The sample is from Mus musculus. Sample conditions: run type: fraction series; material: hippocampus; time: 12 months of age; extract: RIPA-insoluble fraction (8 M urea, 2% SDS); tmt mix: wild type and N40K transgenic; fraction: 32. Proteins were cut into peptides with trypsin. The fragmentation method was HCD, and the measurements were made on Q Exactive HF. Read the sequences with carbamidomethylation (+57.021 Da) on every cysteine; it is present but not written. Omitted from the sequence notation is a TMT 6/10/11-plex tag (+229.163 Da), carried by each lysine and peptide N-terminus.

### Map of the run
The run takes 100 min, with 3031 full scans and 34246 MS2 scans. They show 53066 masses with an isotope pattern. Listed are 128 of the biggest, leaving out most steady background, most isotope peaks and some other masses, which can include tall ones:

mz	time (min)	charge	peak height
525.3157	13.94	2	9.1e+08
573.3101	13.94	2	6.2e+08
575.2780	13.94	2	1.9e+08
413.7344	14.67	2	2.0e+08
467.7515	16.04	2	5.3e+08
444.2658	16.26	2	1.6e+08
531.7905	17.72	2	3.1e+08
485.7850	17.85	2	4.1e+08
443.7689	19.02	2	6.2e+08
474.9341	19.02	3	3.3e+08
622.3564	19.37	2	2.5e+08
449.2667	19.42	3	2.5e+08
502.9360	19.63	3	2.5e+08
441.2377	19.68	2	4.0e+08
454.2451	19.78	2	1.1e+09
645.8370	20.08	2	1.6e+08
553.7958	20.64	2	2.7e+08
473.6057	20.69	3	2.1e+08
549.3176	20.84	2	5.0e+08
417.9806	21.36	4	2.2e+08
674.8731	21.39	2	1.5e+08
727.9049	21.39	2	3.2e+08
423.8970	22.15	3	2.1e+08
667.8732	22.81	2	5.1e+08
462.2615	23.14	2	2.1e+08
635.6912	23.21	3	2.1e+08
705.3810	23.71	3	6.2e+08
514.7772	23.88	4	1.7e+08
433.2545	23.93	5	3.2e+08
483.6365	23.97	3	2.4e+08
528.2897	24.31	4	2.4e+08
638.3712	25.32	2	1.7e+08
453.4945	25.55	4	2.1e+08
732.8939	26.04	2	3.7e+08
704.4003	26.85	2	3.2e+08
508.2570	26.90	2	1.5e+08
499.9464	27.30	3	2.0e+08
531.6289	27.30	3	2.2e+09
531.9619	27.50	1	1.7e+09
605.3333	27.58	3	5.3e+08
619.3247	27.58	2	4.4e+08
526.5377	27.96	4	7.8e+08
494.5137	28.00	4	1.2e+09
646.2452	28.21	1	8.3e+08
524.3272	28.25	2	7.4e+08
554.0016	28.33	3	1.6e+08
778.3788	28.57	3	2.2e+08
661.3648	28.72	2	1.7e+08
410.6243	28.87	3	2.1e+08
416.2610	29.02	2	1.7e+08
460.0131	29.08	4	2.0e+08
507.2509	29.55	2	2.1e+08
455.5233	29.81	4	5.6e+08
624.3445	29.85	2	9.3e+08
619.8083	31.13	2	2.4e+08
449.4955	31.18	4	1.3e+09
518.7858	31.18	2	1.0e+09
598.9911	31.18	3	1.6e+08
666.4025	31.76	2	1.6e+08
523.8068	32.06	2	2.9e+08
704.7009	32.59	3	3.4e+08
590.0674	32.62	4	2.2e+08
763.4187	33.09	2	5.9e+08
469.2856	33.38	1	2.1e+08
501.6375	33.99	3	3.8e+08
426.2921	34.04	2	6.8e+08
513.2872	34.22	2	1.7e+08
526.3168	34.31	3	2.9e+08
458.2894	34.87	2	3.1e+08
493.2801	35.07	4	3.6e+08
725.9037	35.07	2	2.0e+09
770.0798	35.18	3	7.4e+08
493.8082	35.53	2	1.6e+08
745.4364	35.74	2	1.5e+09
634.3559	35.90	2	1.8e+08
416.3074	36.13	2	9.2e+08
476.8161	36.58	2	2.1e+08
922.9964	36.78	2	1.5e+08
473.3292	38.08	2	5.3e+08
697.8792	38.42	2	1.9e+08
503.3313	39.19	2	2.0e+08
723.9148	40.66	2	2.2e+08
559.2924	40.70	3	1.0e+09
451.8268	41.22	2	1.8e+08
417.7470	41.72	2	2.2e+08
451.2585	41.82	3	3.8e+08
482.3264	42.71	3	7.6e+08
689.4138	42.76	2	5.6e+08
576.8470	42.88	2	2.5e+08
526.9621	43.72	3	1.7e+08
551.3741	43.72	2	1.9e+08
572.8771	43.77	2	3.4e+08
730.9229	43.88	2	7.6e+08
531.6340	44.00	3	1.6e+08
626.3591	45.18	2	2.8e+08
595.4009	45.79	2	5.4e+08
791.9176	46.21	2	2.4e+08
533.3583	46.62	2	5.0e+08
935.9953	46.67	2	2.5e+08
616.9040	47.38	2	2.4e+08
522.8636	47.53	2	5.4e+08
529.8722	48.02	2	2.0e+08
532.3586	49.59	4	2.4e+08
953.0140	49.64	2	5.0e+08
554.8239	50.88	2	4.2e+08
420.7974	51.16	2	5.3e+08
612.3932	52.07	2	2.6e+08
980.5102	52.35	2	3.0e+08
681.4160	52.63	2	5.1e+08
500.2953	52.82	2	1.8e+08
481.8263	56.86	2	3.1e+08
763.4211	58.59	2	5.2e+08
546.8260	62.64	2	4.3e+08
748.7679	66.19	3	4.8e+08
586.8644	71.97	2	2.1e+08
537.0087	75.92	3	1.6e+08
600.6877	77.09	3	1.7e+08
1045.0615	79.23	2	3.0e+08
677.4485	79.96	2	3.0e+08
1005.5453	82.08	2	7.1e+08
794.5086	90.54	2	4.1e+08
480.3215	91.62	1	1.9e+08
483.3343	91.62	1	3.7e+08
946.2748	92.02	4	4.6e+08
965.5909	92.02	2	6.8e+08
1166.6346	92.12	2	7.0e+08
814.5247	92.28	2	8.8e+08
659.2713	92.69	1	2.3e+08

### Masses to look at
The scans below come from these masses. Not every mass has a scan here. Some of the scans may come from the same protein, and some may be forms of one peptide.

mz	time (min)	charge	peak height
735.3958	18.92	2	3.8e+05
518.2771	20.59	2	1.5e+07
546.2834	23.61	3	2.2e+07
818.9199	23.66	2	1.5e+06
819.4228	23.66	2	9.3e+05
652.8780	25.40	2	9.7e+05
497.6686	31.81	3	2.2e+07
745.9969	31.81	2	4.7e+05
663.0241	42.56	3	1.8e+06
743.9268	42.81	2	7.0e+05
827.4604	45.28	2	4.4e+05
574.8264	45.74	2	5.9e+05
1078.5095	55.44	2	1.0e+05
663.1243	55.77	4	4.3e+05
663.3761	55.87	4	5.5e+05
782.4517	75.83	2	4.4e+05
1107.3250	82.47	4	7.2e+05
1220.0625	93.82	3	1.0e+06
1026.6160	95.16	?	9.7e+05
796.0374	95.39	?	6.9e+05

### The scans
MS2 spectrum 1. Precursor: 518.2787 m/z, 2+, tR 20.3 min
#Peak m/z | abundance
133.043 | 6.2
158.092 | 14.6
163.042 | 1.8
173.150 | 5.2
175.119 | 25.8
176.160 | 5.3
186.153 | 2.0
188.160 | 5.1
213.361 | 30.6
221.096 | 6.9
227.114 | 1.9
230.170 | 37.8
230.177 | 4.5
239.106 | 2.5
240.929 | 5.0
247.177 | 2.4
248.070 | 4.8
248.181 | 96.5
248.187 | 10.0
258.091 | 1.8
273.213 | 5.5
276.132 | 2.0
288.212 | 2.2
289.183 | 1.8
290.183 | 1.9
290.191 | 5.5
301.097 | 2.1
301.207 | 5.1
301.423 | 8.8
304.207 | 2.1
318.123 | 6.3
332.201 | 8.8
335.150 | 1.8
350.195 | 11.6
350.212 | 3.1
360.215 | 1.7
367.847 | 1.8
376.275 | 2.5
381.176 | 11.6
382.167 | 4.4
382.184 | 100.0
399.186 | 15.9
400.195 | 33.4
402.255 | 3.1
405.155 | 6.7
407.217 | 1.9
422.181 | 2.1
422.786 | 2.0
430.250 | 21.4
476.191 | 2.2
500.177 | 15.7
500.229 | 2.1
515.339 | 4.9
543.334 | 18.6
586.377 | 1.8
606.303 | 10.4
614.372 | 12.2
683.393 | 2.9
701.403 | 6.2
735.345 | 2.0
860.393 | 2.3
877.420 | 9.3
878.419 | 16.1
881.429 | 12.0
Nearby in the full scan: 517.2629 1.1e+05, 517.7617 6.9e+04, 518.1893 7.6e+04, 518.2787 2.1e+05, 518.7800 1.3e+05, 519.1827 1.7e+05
Annotated peaks:
175.119 → y1 +R
335.150 → y2 +C
422.181 → y3 +S
606.303 → y5 +LA
735.345 → y6 +E
301.207 → b1 +A
430.250 → b2 +E
543.334 → b3 +L
614.372 → b4 +A
701.403 → b5 +S
158.092 → y1-NH3
318.123 → y2-NH3
405.155 → y3-NH3
476.191 → y4-NH3
683.393 → b5-H2O
273.213 → a1
402.255 → a2
515.339 → a3
586.377 → a4
133.043 → imm. C(cam)
230.170 → whole tag
Putative IDs:
* AELASCR - confident

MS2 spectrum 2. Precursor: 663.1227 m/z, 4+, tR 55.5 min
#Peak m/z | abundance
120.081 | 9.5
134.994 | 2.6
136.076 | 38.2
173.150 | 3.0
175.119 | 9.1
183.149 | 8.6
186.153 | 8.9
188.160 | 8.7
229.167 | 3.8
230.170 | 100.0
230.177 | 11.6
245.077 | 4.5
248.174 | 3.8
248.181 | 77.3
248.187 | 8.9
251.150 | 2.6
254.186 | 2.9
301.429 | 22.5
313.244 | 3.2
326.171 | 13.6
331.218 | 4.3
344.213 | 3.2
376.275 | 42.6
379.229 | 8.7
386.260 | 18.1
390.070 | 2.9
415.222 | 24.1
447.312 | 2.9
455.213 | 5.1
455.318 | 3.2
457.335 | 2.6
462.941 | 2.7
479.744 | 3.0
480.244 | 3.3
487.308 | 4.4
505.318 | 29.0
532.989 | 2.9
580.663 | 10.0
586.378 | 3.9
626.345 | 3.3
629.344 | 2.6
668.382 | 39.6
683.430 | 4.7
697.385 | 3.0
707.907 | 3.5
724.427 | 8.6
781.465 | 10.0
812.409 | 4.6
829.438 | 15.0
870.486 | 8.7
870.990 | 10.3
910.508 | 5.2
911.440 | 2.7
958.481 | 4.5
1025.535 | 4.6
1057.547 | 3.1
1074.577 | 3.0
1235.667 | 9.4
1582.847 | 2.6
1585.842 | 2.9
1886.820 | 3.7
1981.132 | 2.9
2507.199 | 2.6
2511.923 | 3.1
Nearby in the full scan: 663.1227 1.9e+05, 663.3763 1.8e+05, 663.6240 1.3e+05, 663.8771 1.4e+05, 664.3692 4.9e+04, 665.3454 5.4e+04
Annotated peaks:
376.275 → y1 +K
505.318 → y2 +E
668.382 → y3 +Y
781.465 → y4 +L
910.508 → y5 +E
1025.535 → y6 +D
1235.667 → y8 +PL
829.438 → b5
415.222 → b5++
958.481 → b6 +E
479.744 → b6++
1057.547 → b7 +V
707.907 → b8++ +K
870.486 → b11++ +PLD
580.663 → b11+++
487.308 → y2-H2O
626.345 → b3-NH3
697.385 → b4-NH3
812.409 → b5-NH3
326.171 → int. PLD
455.213 → int. PLDE
586.378 → int. EVK
683.430 → int. EVKP
136.076 → imm. Y
230.170 → whole tag
480.244 → b6++ 13C
870.990 → b11++ 13C
Putative IDs:
* QREADEVKPLDELYEK - confident

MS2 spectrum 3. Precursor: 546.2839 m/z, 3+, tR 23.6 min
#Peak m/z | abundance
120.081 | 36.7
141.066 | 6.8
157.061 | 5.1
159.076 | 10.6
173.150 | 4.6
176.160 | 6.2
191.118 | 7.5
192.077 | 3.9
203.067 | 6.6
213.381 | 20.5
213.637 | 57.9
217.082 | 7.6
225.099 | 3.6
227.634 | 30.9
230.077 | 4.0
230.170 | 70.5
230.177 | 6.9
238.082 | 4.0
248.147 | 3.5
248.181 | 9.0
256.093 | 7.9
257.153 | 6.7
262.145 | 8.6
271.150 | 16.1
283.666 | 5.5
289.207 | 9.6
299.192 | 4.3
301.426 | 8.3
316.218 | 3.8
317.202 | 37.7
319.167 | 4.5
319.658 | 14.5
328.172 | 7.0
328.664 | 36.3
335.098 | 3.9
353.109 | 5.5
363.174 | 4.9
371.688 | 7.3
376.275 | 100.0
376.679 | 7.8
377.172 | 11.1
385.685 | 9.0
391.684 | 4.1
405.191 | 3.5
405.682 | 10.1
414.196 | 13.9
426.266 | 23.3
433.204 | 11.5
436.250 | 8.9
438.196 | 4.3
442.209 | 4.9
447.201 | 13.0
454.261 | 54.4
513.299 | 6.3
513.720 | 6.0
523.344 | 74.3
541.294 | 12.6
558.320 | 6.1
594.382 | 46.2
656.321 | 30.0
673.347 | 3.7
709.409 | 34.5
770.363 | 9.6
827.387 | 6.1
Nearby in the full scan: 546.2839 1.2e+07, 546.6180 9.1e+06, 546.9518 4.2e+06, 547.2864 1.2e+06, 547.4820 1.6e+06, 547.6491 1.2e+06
Annotated peaks:
376.275 → y1 +K
523.344 → y2 +F
594.382 → y3 +A
709.409 → y4 +D
317.202 → b1 +S
454.261 → b2 +H
227.634 → b2++
541.294 → b3 +S
271.150 → b3++
656.321 → b4 +D
328.664 → b4++
770.363 → b5 +N
385.685 → b5++
827.387 → b6 +G
414.196 → b6++
436.250 → b2-H2O
262.145 → b3-H2O++
319.658 → b4-H2O++
376.679 → b5-H2O++
377.172 → b5-NH3++
405.191 → b6-H2O++
405.682 → b6-NH3++
513.720 → b8-NH3++
289.207 → a1
426.266 → a2
513.299 → a3
141.066 → int. GT-H2O
159.076 → int. GT
203.067 → int. SD
217.082 → int. TD
225.099 → int. HS
230.077 → int. DN
120.081 → imm. F
230.170 → whole tag
Putative IDs:
* SHSDNGTDAFK - confident

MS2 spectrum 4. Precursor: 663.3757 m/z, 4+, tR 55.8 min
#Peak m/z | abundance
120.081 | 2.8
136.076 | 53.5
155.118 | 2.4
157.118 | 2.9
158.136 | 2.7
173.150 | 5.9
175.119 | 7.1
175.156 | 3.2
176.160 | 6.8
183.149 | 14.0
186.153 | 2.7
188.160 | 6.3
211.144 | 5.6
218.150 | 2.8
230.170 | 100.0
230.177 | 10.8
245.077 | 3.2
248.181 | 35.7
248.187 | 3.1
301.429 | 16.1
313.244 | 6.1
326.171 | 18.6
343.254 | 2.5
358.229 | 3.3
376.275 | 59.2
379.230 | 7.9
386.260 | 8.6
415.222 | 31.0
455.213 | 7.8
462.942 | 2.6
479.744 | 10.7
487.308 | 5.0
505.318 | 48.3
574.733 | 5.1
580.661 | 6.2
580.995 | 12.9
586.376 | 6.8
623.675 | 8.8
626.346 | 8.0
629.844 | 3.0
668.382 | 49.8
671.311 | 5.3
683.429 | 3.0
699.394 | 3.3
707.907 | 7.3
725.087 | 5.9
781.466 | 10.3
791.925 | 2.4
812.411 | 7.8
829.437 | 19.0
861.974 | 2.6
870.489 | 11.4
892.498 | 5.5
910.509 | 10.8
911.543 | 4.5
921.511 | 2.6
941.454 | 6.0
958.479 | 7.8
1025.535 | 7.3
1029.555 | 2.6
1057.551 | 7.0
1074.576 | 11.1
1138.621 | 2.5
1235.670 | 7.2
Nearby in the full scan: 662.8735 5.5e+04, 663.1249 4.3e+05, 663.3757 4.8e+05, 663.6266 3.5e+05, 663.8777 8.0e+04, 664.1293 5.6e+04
Annotated peaks:
376.275 → y1 +K
505.318 → y2 +E
668.382 → y3 +Y
781.466 → y4 +L
910.509 → y5 +E
1025.535 → y6 +D
1138.621 → y7 +L
1235.670 → y8 +P
358.229 → b1 +Q
829.437 → b5
415.222 → b5++
958.479 → b6 +E
479.744 → b6++
1057.551 → b7 +V
707.907 → b8++ +K
870.489 → b11++ +PLD
580.661 → b11+++
623.675 → b12+++ +E
487.308 → y2-H2O
892.498 → y5-H2O
626.346 → b3-NH3
812.411 → b5-NH3
941.454 → b6-NH3
699.394 → b8-NH3++
861.974 → b11-NH3++
1029.555 → a7
183.149 → int. PL-CO
211.144 → int. PL
245.077 → int. DE
326.171 → int. PLD
455.213 → int. PLDE
586.376 → int. EVK
683.429 → int. EVKP
136.076 → imm. Y
230.170 → whole tag
580.995 → b11+++ 13C
Putative IDs:
* QREADEVKPLDELYEK selected as M+1 - confident

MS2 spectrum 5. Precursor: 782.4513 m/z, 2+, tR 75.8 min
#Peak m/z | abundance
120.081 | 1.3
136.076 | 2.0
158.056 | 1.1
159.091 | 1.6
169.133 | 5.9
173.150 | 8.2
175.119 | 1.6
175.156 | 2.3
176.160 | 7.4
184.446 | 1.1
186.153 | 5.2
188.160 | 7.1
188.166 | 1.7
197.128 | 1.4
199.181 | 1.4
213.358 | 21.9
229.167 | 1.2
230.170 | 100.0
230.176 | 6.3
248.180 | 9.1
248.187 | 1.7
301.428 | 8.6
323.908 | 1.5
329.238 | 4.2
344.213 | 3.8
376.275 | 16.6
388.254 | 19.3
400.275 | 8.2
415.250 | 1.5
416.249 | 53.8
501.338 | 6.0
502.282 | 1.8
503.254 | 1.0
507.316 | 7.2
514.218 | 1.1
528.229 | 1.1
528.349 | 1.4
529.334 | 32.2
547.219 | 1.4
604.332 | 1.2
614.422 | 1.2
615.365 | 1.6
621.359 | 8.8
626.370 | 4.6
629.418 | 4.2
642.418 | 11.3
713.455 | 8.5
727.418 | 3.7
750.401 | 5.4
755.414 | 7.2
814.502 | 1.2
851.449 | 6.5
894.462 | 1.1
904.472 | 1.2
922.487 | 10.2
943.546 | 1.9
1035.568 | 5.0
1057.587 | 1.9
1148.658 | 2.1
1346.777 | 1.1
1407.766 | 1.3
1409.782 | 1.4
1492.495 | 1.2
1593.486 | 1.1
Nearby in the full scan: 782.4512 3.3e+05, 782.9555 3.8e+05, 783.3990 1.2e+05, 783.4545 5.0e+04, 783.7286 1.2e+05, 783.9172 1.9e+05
Annotated peaks:
376.275 → y1 +K
507.316 → y2 +M
621.359 → y3 +N
750.401 → y4 +E
851.449 → y5 +T
922.487 → y6 +A
1035.568 → y7 +I
1148.658 → y8 +I
416.249 → b1 +W
529.334 → b2 +I
642.418 → b3 +I
713.455 → b4 +A
814.502 → b5 +T
943.546 → b6 +E
1057.587 → b7 +N
604.332 → y3-NH3
904.472 → y6-H2O
388.254 → a1
501.338 → a2
614.422 → a3
159.091 → imm. W
230.170 → whole tag
Putative IDs:
* WIIATENMK - confident

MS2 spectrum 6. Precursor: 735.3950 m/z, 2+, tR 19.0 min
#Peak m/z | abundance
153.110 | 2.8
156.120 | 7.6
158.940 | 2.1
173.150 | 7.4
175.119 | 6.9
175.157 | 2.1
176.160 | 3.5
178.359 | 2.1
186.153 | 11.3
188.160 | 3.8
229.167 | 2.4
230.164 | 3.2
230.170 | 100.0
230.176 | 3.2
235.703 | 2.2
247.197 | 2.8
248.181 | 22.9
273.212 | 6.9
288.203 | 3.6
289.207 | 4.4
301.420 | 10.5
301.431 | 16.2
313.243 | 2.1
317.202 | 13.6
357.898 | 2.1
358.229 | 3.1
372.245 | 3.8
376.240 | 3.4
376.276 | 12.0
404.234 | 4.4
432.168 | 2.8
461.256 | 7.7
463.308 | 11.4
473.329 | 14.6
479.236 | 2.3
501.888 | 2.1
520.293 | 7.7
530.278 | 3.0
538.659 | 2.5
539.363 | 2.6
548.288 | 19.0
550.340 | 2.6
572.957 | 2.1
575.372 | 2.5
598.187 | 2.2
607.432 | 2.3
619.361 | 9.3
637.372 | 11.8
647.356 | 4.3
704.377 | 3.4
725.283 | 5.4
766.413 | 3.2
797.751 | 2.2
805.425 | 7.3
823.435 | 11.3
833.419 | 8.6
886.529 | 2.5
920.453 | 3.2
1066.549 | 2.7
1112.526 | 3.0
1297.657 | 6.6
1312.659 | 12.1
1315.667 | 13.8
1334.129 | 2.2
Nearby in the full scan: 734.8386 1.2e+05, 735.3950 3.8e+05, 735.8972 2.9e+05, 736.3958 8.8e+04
Annotated peaks:
376.276 → y1 +K
463.308 → y2 +S
550.340 → y3 +S
637.372 → y4 +S
766.413 → y5 +E
823.435 → y6 +G
1066.549 → y9 +GSV
317.202 → b1 +S
404.234 → b2 +S
461.256 → b3 +G
548.288 → b4 +S
647.356 → b5 +V
704.377 → b6 +G
833.419 → b7 +E
920.453 → b8 +S
619.361 → y4-H2O
805.425 → y6-H2O
530.278 → b4-H2O
289.207 → a1
376.240 → a2
520.293 → a4
230.170 → whole tag
Putative IDs:
* SSGSVGESSSK - confident

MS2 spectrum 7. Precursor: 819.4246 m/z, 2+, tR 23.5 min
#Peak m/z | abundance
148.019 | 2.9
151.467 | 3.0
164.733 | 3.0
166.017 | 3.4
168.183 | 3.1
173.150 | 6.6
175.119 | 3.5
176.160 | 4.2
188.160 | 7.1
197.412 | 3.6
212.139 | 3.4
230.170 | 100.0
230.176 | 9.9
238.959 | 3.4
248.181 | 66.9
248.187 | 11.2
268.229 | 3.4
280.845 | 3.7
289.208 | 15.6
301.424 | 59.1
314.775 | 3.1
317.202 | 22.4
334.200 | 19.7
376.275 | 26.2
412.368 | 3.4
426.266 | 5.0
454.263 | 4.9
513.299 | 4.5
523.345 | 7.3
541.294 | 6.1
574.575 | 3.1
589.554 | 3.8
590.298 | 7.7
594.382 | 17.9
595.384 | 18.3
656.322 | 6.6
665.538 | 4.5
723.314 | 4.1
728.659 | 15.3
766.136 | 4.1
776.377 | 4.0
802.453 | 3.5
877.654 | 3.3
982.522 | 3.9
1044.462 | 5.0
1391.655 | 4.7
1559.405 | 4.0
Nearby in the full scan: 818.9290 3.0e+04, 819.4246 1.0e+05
Annotated peaks:
376.275 → y1 +K
523.345 → y2 +F
594.382 → y3 +A
317.202 → b1 +S
454.263 → b2 +H
541.294 → b3 +S
656.322 → b4 +D
289.208 → a1
426.266 → a2
513.299 → a3
230.170 → whole tag
595.384 → y3 13C
Putative IDs:
* SHSDNGTDAFK selected as M+1 - probable
* SHSDN(+0.98)GTDAFK - unlikely
Deamidation and a 13C precursor both add about 1 Da.

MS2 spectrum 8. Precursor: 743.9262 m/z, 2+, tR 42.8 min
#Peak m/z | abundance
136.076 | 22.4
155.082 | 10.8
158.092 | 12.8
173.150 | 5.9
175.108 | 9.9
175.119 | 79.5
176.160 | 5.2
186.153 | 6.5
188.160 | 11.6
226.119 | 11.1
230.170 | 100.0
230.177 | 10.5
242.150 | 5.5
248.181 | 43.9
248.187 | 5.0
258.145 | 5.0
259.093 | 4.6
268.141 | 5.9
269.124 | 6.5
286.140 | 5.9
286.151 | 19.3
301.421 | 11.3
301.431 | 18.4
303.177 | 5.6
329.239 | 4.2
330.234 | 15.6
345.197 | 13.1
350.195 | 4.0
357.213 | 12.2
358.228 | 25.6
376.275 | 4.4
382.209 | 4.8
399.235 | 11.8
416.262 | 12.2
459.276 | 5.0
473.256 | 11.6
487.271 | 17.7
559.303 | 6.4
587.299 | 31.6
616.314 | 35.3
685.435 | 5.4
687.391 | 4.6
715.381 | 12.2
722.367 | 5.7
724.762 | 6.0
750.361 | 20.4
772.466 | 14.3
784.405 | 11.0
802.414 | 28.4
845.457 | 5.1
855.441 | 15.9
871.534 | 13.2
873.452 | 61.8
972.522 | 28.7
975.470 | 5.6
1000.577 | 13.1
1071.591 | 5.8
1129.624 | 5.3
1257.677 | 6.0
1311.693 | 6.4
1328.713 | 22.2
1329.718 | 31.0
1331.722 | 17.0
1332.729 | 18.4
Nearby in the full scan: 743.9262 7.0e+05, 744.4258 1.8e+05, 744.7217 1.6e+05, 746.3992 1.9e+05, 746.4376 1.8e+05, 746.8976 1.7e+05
Annotated peaks:
175.119 → y1 +R
303.177 → y2 +Q
416.262 → y3 +L
685.435 → y6 +AVV
772.466 → y7 +S
871.534 → y8 +V
1000.577 → y9 +E
1129.624 → y10 +E
358.228 → b1 +Q
487.271 → b2 +E
616.314 → b3 +E
715.381 → b4 +V
802.414 → b5 +S
873.452 → b6 +A
972.522 → b7 +V
1071.591 → b8 +V
158.092 → y1-NH3
286.151 → y2-NH3
399.235 → y3-NH3
784.405 → b5-H2O
855.441 → b6-H2O
330.234 → a1
459.276 → a2
687.391 → a4
845.457 → a6
242.150 → int. LQ
258.145 → int. VSA
259.093 → int. EE
357.213 → int. VSAV
230.170 → whole tag
Putative IDs:
* QEEVSAVVLQR - confident

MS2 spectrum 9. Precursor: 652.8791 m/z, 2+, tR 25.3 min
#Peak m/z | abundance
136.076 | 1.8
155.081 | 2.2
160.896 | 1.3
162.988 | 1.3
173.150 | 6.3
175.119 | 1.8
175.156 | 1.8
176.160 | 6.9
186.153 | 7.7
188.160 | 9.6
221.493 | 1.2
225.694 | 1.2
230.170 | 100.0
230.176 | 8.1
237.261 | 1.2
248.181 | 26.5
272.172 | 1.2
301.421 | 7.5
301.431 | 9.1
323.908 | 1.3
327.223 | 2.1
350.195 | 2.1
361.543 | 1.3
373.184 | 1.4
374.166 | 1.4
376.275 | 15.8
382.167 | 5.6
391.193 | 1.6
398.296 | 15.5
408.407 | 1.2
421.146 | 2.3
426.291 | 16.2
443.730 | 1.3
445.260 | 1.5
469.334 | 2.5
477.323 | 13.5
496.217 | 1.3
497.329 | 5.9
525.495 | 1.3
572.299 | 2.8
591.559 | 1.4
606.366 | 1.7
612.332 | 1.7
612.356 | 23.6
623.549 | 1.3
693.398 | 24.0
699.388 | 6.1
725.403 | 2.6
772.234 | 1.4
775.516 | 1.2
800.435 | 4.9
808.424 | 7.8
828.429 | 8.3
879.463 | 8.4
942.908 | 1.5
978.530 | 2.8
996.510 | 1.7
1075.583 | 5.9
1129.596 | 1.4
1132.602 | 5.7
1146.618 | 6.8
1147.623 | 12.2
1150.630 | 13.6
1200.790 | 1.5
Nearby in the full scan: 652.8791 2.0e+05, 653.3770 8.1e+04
Annotated peaks:
376.275 → y1 +K
477.323 → y2 +T
606.366 → y3 +E
693.398 → y4 +S
808.424 → y5 +D
879.463 → y6 +A
978.530 → y7 +V
327.223 → b1 +P
426.291 → b2 +V
497.329 → b3 +A
612.356 → b4 +D
699.388 → b5 +S
828.429 → b6 +E
398.296 → a2
469.334 → a3
800.435 → a6
230.170 → whole tag
Putative IDs:
* PVADSETK - confident

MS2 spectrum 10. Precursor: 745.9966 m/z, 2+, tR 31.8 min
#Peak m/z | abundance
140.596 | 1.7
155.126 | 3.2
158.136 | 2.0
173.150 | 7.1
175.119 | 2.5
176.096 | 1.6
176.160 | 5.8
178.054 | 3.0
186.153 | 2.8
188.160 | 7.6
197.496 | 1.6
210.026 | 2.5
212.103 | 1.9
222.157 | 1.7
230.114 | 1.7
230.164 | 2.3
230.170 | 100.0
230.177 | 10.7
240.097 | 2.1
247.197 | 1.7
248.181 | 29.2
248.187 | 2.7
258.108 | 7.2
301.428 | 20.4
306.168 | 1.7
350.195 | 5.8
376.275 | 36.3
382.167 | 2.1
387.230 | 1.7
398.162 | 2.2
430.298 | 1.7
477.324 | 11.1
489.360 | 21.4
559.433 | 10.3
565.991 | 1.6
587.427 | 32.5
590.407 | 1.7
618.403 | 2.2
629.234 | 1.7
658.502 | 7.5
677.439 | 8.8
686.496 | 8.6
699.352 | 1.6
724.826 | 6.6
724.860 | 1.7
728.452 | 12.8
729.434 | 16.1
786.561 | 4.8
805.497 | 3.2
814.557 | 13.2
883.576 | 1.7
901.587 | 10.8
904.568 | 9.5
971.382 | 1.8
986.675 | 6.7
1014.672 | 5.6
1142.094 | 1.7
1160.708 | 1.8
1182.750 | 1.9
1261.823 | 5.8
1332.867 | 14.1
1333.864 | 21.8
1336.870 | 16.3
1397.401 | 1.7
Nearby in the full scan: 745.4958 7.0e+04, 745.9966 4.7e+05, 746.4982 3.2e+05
Annotated peaks:
376.275 → y1 +K
477.324 → y2 +T
590.407 → y3 +L
677.439 → y4 +S
805.497 → y5 +Q
904.568 → y6 +V
587.427 → b1 +K
686.496 → b2 +V
814.557 → b3 +Q
901.587 → b4 +S
1014.672 → b5 +L
883.576 → b4-H2O
559.433 → a1
658.502 → a2
786.561 → a3
986.675 → a5
230.170 → whole tag
Putative IDs:
* KVQSLTK - confident

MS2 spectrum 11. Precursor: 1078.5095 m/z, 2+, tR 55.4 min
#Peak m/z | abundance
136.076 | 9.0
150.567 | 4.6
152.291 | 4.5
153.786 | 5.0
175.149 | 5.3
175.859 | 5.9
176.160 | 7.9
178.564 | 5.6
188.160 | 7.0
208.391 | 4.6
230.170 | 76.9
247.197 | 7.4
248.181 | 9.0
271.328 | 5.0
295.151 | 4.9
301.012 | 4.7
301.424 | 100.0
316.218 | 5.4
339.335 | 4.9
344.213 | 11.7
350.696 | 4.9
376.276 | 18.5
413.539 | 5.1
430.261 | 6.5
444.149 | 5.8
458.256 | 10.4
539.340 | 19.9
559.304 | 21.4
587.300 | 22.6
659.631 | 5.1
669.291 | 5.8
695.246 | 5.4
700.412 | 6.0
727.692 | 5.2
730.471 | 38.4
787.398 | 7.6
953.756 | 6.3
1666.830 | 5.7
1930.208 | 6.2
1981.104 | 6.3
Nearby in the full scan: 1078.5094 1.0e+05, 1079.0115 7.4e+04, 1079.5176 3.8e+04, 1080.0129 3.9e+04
Annotated peaks:
376.276 → y1 +K
539.340 → y2 +Y
344.213 → b1 +N
458.256 → b2 +N
587.300 → b3 +E
316.218 → a1
430.261 → a2
559.304 → a3
136.076 → imm. Y
230.170 → whole tag
Putative IDs:
* NNEPMMYTYDEYK - probable

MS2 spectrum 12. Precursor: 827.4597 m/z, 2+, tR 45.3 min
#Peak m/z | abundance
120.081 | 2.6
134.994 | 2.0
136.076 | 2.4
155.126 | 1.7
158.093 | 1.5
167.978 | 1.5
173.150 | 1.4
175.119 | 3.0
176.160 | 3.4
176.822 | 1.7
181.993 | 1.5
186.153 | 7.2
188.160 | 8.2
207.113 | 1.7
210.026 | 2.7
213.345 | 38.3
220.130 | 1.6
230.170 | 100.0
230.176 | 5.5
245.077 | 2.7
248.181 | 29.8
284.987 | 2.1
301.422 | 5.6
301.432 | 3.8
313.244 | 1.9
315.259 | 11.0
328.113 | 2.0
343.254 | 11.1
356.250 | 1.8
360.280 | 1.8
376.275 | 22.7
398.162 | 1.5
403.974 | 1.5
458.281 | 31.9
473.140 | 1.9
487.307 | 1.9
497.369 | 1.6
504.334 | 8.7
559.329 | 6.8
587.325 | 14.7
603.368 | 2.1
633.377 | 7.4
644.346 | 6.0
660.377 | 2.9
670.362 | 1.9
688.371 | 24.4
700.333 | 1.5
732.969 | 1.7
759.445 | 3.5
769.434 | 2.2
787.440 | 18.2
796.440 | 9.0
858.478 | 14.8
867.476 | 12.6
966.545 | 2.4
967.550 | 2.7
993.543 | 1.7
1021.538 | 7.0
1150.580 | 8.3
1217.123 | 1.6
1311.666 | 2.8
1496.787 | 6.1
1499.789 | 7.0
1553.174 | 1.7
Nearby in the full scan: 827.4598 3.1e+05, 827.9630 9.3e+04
Annotated peaks:
376.275 → y1 +K
504.334 → y2 +Q
633.377 → y3 +E
796.440 → y4 +Y
867.476 → y5 +A
966.545 → y6 +V
1311.666 → y9 +DET
343.254 → b1 +L
458.281 → b2 +D
587.325 → b3 +E
688.371 → b4 +T
787.440 → b5 +V
858.478 → b6 +A
1021.538 → b7 +Y
1150.580 → b8 +E
487.307 → y2-NH3
670.362 → b4-H2O
769.434 → b5-H2O
315.259 → a1
559.329 → a3
660.377 → a4
759.445 → a5
993.543 → a7
245.077 → int. DE
136.076 → imm. Y
230.170 → whole tag
967.550 → y6 13C
Putative IDs:
* LDETVAYEQK - confident

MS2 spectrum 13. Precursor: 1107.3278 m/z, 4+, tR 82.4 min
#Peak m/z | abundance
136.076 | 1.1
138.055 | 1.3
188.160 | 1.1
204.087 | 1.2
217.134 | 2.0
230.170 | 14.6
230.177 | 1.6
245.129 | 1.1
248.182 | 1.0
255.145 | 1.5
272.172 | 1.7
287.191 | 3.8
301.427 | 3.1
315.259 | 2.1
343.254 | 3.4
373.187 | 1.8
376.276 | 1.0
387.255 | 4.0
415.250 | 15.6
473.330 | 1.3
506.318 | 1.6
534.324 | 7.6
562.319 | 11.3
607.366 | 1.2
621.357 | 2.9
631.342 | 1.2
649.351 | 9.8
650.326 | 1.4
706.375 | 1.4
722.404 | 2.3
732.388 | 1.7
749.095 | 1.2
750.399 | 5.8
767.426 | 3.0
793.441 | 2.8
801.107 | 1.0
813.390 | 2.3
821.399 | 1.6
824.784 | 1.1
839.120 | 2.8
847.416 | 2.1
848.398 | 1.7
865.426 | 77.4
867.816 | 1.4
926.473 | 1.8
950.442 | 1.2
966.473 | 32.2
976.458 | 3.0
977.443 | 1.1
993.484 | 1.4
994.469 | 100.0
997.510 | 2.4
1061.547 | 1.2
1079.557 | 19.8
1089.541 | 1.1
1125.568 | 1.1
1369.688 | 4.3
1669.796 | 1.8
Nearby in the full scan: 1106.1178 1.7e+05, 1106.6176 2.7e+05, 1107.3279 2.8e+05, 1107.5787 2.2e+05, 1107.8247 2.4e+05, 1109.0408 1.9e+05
Annotated peaks:
272.172 → y2 +PR
650.326 → y5 +NYT
813.390 → y6 +Y
926.473 → y7 +L
997.510 → y8 +A
1125.568 → y9 +Q
1369.688 → y11 +PF
1669.796 → y15
343.254 → b1 +I
506.318 → b2 +Y
607.366 → b3 +T
801.107 → b17+++
839.120 → b18+++ +N
255.145 → y2-NH3
315.259 → a1
136.076 → imm. Y
230.170 → whole tag
Putative IDs:
* IYTLSSNKPQRPGFSHENIQGGGEPFQALYNYTPR selected as M+1 - likely
* IYTLSSNKPQRPGFSHEN(+0.98)IQGGGEPFQALYNYTPR - unlikely
Deamidation and a 13C precursor both add about 1 Da.

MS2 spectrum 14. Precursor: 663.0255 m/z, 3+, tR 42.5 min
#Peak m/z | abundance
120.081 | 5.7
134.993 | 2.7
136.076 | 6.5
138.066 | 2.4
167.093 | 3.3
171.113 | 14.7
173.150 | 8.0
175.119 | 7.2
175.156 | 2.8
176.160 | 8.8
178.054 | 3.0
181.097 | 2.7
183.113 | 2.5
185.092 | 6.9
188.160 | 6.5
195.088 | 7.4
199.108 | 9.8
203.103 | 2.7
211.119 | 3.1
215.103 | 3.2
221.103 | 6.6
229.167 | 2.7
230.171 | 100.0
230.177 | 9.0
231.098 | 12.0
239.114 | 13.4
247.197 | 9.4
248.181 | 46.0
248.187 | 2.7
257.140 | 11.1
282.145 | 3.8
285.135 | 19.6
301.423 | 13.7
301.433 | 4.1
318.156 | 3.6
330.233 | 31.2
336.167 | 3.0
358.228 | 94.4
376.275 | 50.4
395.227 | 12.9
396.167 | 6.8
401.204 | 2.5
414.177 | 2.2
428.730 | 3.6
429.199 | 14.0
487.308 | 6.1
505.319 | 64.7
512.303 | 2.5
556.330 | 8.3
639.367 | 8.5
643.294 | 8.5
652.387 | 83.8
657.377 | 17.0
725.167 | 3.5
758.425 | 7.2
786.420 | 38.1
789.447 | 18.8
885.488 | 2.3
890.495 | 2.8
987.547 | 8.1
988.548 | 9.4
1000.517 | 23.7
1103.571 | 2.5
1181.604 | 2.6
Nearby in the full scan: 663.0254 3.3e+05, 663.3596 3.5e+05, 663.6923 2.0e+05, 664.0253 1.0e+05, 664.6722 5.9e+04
Annotated peaks:
376.275 → y1 +K
505.319 → y2 +E
652.387 → y3 +F
789.447 → y4 +H
395.227 → y4++
890.495 → y5 +T
987.547 → y6 +P
358.228 → b1 +Q
556.330 → b3 +PT
657.377 → b4 +T
786.420 → b5 +E
885.488 → b6 +V
1000.517 → b7 +D
487.308 → y2-H2O
639.367 → b4-H2O
330.233 → a1
758.425 → a5
171.113 → int. PT-CO
181.097 → int. PT-H2O
185.092 → int. TT-H2O
199.108 → int. PT
203.103 → int. TT
211.119 → int. TH-CO
215.103 → int. VD
221.103 → int. TH-H2O
231.098 → int. TE
239.114 → int. TH
257.140 → int. HF-CO
285.135 → int. HF
318.156 → int. PTH-H2O
336.167 → int. PTH
396.167 → int. HFE-H2O
414.177 → int. HFE
429.199 → int. PTTE
643.294 → int. PTTEVD
120.081 → imm. F
230.171 → whole tag
988.548 → y6 13C
Putative IDs:
* QPTTEVDPTHFEK - confident

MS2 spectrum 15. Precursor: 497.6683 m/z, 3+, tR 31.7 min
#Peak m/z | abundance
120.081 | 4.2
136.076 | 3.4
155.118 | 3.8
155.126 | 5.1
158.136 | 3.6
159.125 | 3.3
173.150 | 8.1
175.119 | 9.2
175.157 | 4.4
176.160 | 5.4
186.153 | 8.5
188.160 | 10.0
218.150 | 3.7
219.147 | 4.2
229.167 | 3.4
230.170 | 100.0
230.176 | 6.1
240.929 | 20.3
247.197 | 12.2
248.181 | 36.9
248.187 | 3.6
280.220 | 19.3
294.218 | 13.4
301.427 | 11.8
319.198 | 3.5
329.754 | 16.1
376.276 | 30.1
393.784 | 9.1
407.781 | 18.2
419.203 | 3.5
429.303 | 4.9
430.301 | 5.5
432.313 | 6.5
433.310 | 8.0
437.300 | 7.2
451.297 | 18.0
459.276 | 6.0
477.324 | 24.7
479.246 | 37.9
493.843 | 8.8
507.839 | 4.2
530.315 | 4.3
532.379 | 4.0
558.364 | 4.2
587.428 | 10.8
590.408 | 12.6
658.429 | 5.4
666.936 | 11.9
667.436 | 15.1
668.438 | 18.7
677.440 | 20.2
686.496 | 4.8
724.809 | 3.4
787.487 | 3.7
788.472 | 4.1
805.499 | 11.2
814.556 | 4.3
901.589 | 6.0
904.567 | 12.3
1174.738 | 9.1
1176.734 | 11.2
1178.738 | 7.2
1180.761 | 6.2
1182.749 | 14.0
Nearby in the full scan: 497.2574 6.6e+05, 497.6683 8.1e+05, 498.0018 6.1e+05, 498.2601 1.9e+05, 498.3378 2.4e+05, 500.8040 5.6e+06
The same neutral mass as scan 10, at another charge and at about the same time. Shared peaks include scan 10's b3, b4, y1, y2, y3, y4, y5 and y6.
Annotated peaks:
376.276 → y1 +K
477.324 → y2 +T
590.408 → y3 +L
677.440 → y4 +S
805.499 → y5 +Q
904.567 → y6 +V
587.428 → b1 +K
294.218 → b1++
686.496 → b2 +V
814.556 → b3 +Q
407.781 → b3++
901.589 → b4 +S
451.297 → b4++
507.839 → b5++ +L
558.364 → b6++ +T
787.487 → y5-H2O
788.472 → y5-NH3
230.170 → whole tag
Putative IDs:
* KVQSLTK - confident

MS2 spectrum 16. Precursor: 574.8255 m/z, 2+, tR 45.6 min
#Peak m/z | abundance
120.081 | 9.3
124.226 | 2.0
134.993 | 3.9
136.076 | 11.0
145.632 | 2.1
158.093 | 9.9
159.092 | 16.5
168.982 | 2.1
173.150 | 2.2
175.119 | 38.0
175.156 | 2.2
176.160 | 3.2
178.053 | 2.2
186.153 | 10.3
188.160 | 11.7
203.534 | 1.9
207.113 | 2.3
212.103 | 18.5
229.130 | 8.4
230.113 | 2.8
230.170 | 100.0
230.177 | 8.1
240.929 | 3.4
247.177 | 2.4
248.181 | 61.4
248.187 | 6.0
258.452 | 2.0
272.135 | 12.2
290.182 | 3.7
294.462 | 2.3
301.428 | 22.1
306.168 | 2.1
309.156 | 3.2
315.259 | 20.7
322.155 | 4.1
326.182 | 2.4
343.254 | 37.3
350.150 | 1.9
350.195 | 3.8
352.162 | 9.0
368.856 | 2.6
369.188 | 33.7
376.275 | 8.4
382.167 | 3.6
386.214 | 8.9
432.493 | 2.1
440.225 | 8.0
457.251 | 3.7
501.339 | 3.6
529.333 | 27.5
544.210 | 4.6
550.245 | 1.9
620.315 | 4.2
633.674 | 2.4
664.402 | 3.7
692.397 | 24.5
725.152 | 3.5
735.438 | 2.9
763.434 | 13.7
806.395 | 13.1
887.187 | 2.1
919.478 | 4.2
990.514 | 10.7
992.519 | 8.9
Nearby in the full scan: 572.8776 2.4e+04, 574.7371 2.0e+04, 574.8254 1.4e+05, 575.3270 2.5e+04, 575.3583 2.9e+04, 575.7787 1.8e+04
Annotated peaks:
175.119 → y1 +R
386.214 → y3 +PN
457.251 → y4 +A
229.130 → y4++
620.315 → y5 +Y
806.395 → y6 +W
343.254 → b1 +L
529.333 → b2 +W
692.397 → b3 +Y
763.434 → b4 +A
158.093 → y1-NH3
272.135 → y2-NH3
369.188 → y3-NH3
440.225 → y4-NH3
315.259 → a1
501.339 → a2
664.402 → a3
735.438 → a4
212.103 → int. PN
322.155 → int. WY-CO
350.150 → int. WY
136.076 → imm. Y
159.092 → imm. W
230.170 → whole tag
Putative IDs:
* LWYAPNR - confident

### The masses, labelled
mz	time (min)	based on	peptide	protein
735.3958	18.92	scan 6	SSGSVGESSSK	KRT10 of Homo sapiens (or a close relative), a contaminant
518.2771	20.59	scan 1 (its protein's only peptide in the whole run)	AELASCR	Vps35l (rests on one peptide)
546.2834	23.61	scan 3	SHSDNGTDAFK	Sorbs2
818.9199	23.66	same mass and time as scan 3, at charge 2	SHSDNGTDAFK	Sorbs2
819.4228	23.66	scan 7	SHSDNGTDAFK selected as M+1	Sorbs2
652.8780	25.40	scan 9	PVADSETK	Slc1a3
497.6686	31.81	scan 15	KVQSLTK	Slc1a3
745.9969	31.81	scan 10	KVQSLTK	Slc1a3
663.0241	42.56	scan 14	QPTTEVDPTHFEK	Jak1
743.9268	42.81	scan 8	QEEVSAVVLQR	Scn8a
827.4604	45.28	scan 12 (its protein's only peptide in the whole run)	LDETVAYEQK	Arhgap25 (rests on one peptide)
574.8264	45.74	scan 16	LWYAPNR	Jak1
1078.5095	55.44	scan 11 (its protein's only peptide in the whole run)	NNEPMMYTYDEYK	Col8a1 (rests on one peptide)
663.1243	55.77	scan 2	QREADEVKPLDELYEK	Scn8a
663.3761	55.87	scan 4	QREADEVKPLDELYEK selected as M+1	Scn8a
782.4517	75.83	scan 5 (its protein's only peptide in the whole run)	WIIATENMK	Mrpl2 (rests on one peptide)
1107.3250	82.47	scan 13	IYTLSSNKPQRPGFSHENIQGGGEPFQALYNYTPR selected as M+1 (uncertain)	Sorbs2, if the peptide is right
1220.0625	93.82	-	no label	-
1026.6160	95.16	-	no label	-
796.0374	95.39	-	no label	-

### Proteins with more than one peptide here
- Scans 2, 4 and 8: 2 peptides of Sodium channel protein type 8 subunit alpha (Scn8a, Q9WTU3). These scans cover residues 1023-1038 and 1892-1902 of its 1978 residues.
- Scans 9, 10 and 15: 2 peptides of Excitatory amino acid transporter 1 (Slc1a3, P56564). These scans cover residues 32-38 and 535-542 of its 543 residues.
- Scans 14 and 16: 2 peptides of Tyrosine-protein kinase JAK1 (Jak1, P52332). These scans cover residues 87-93 and 859-871 of its 1153 residues.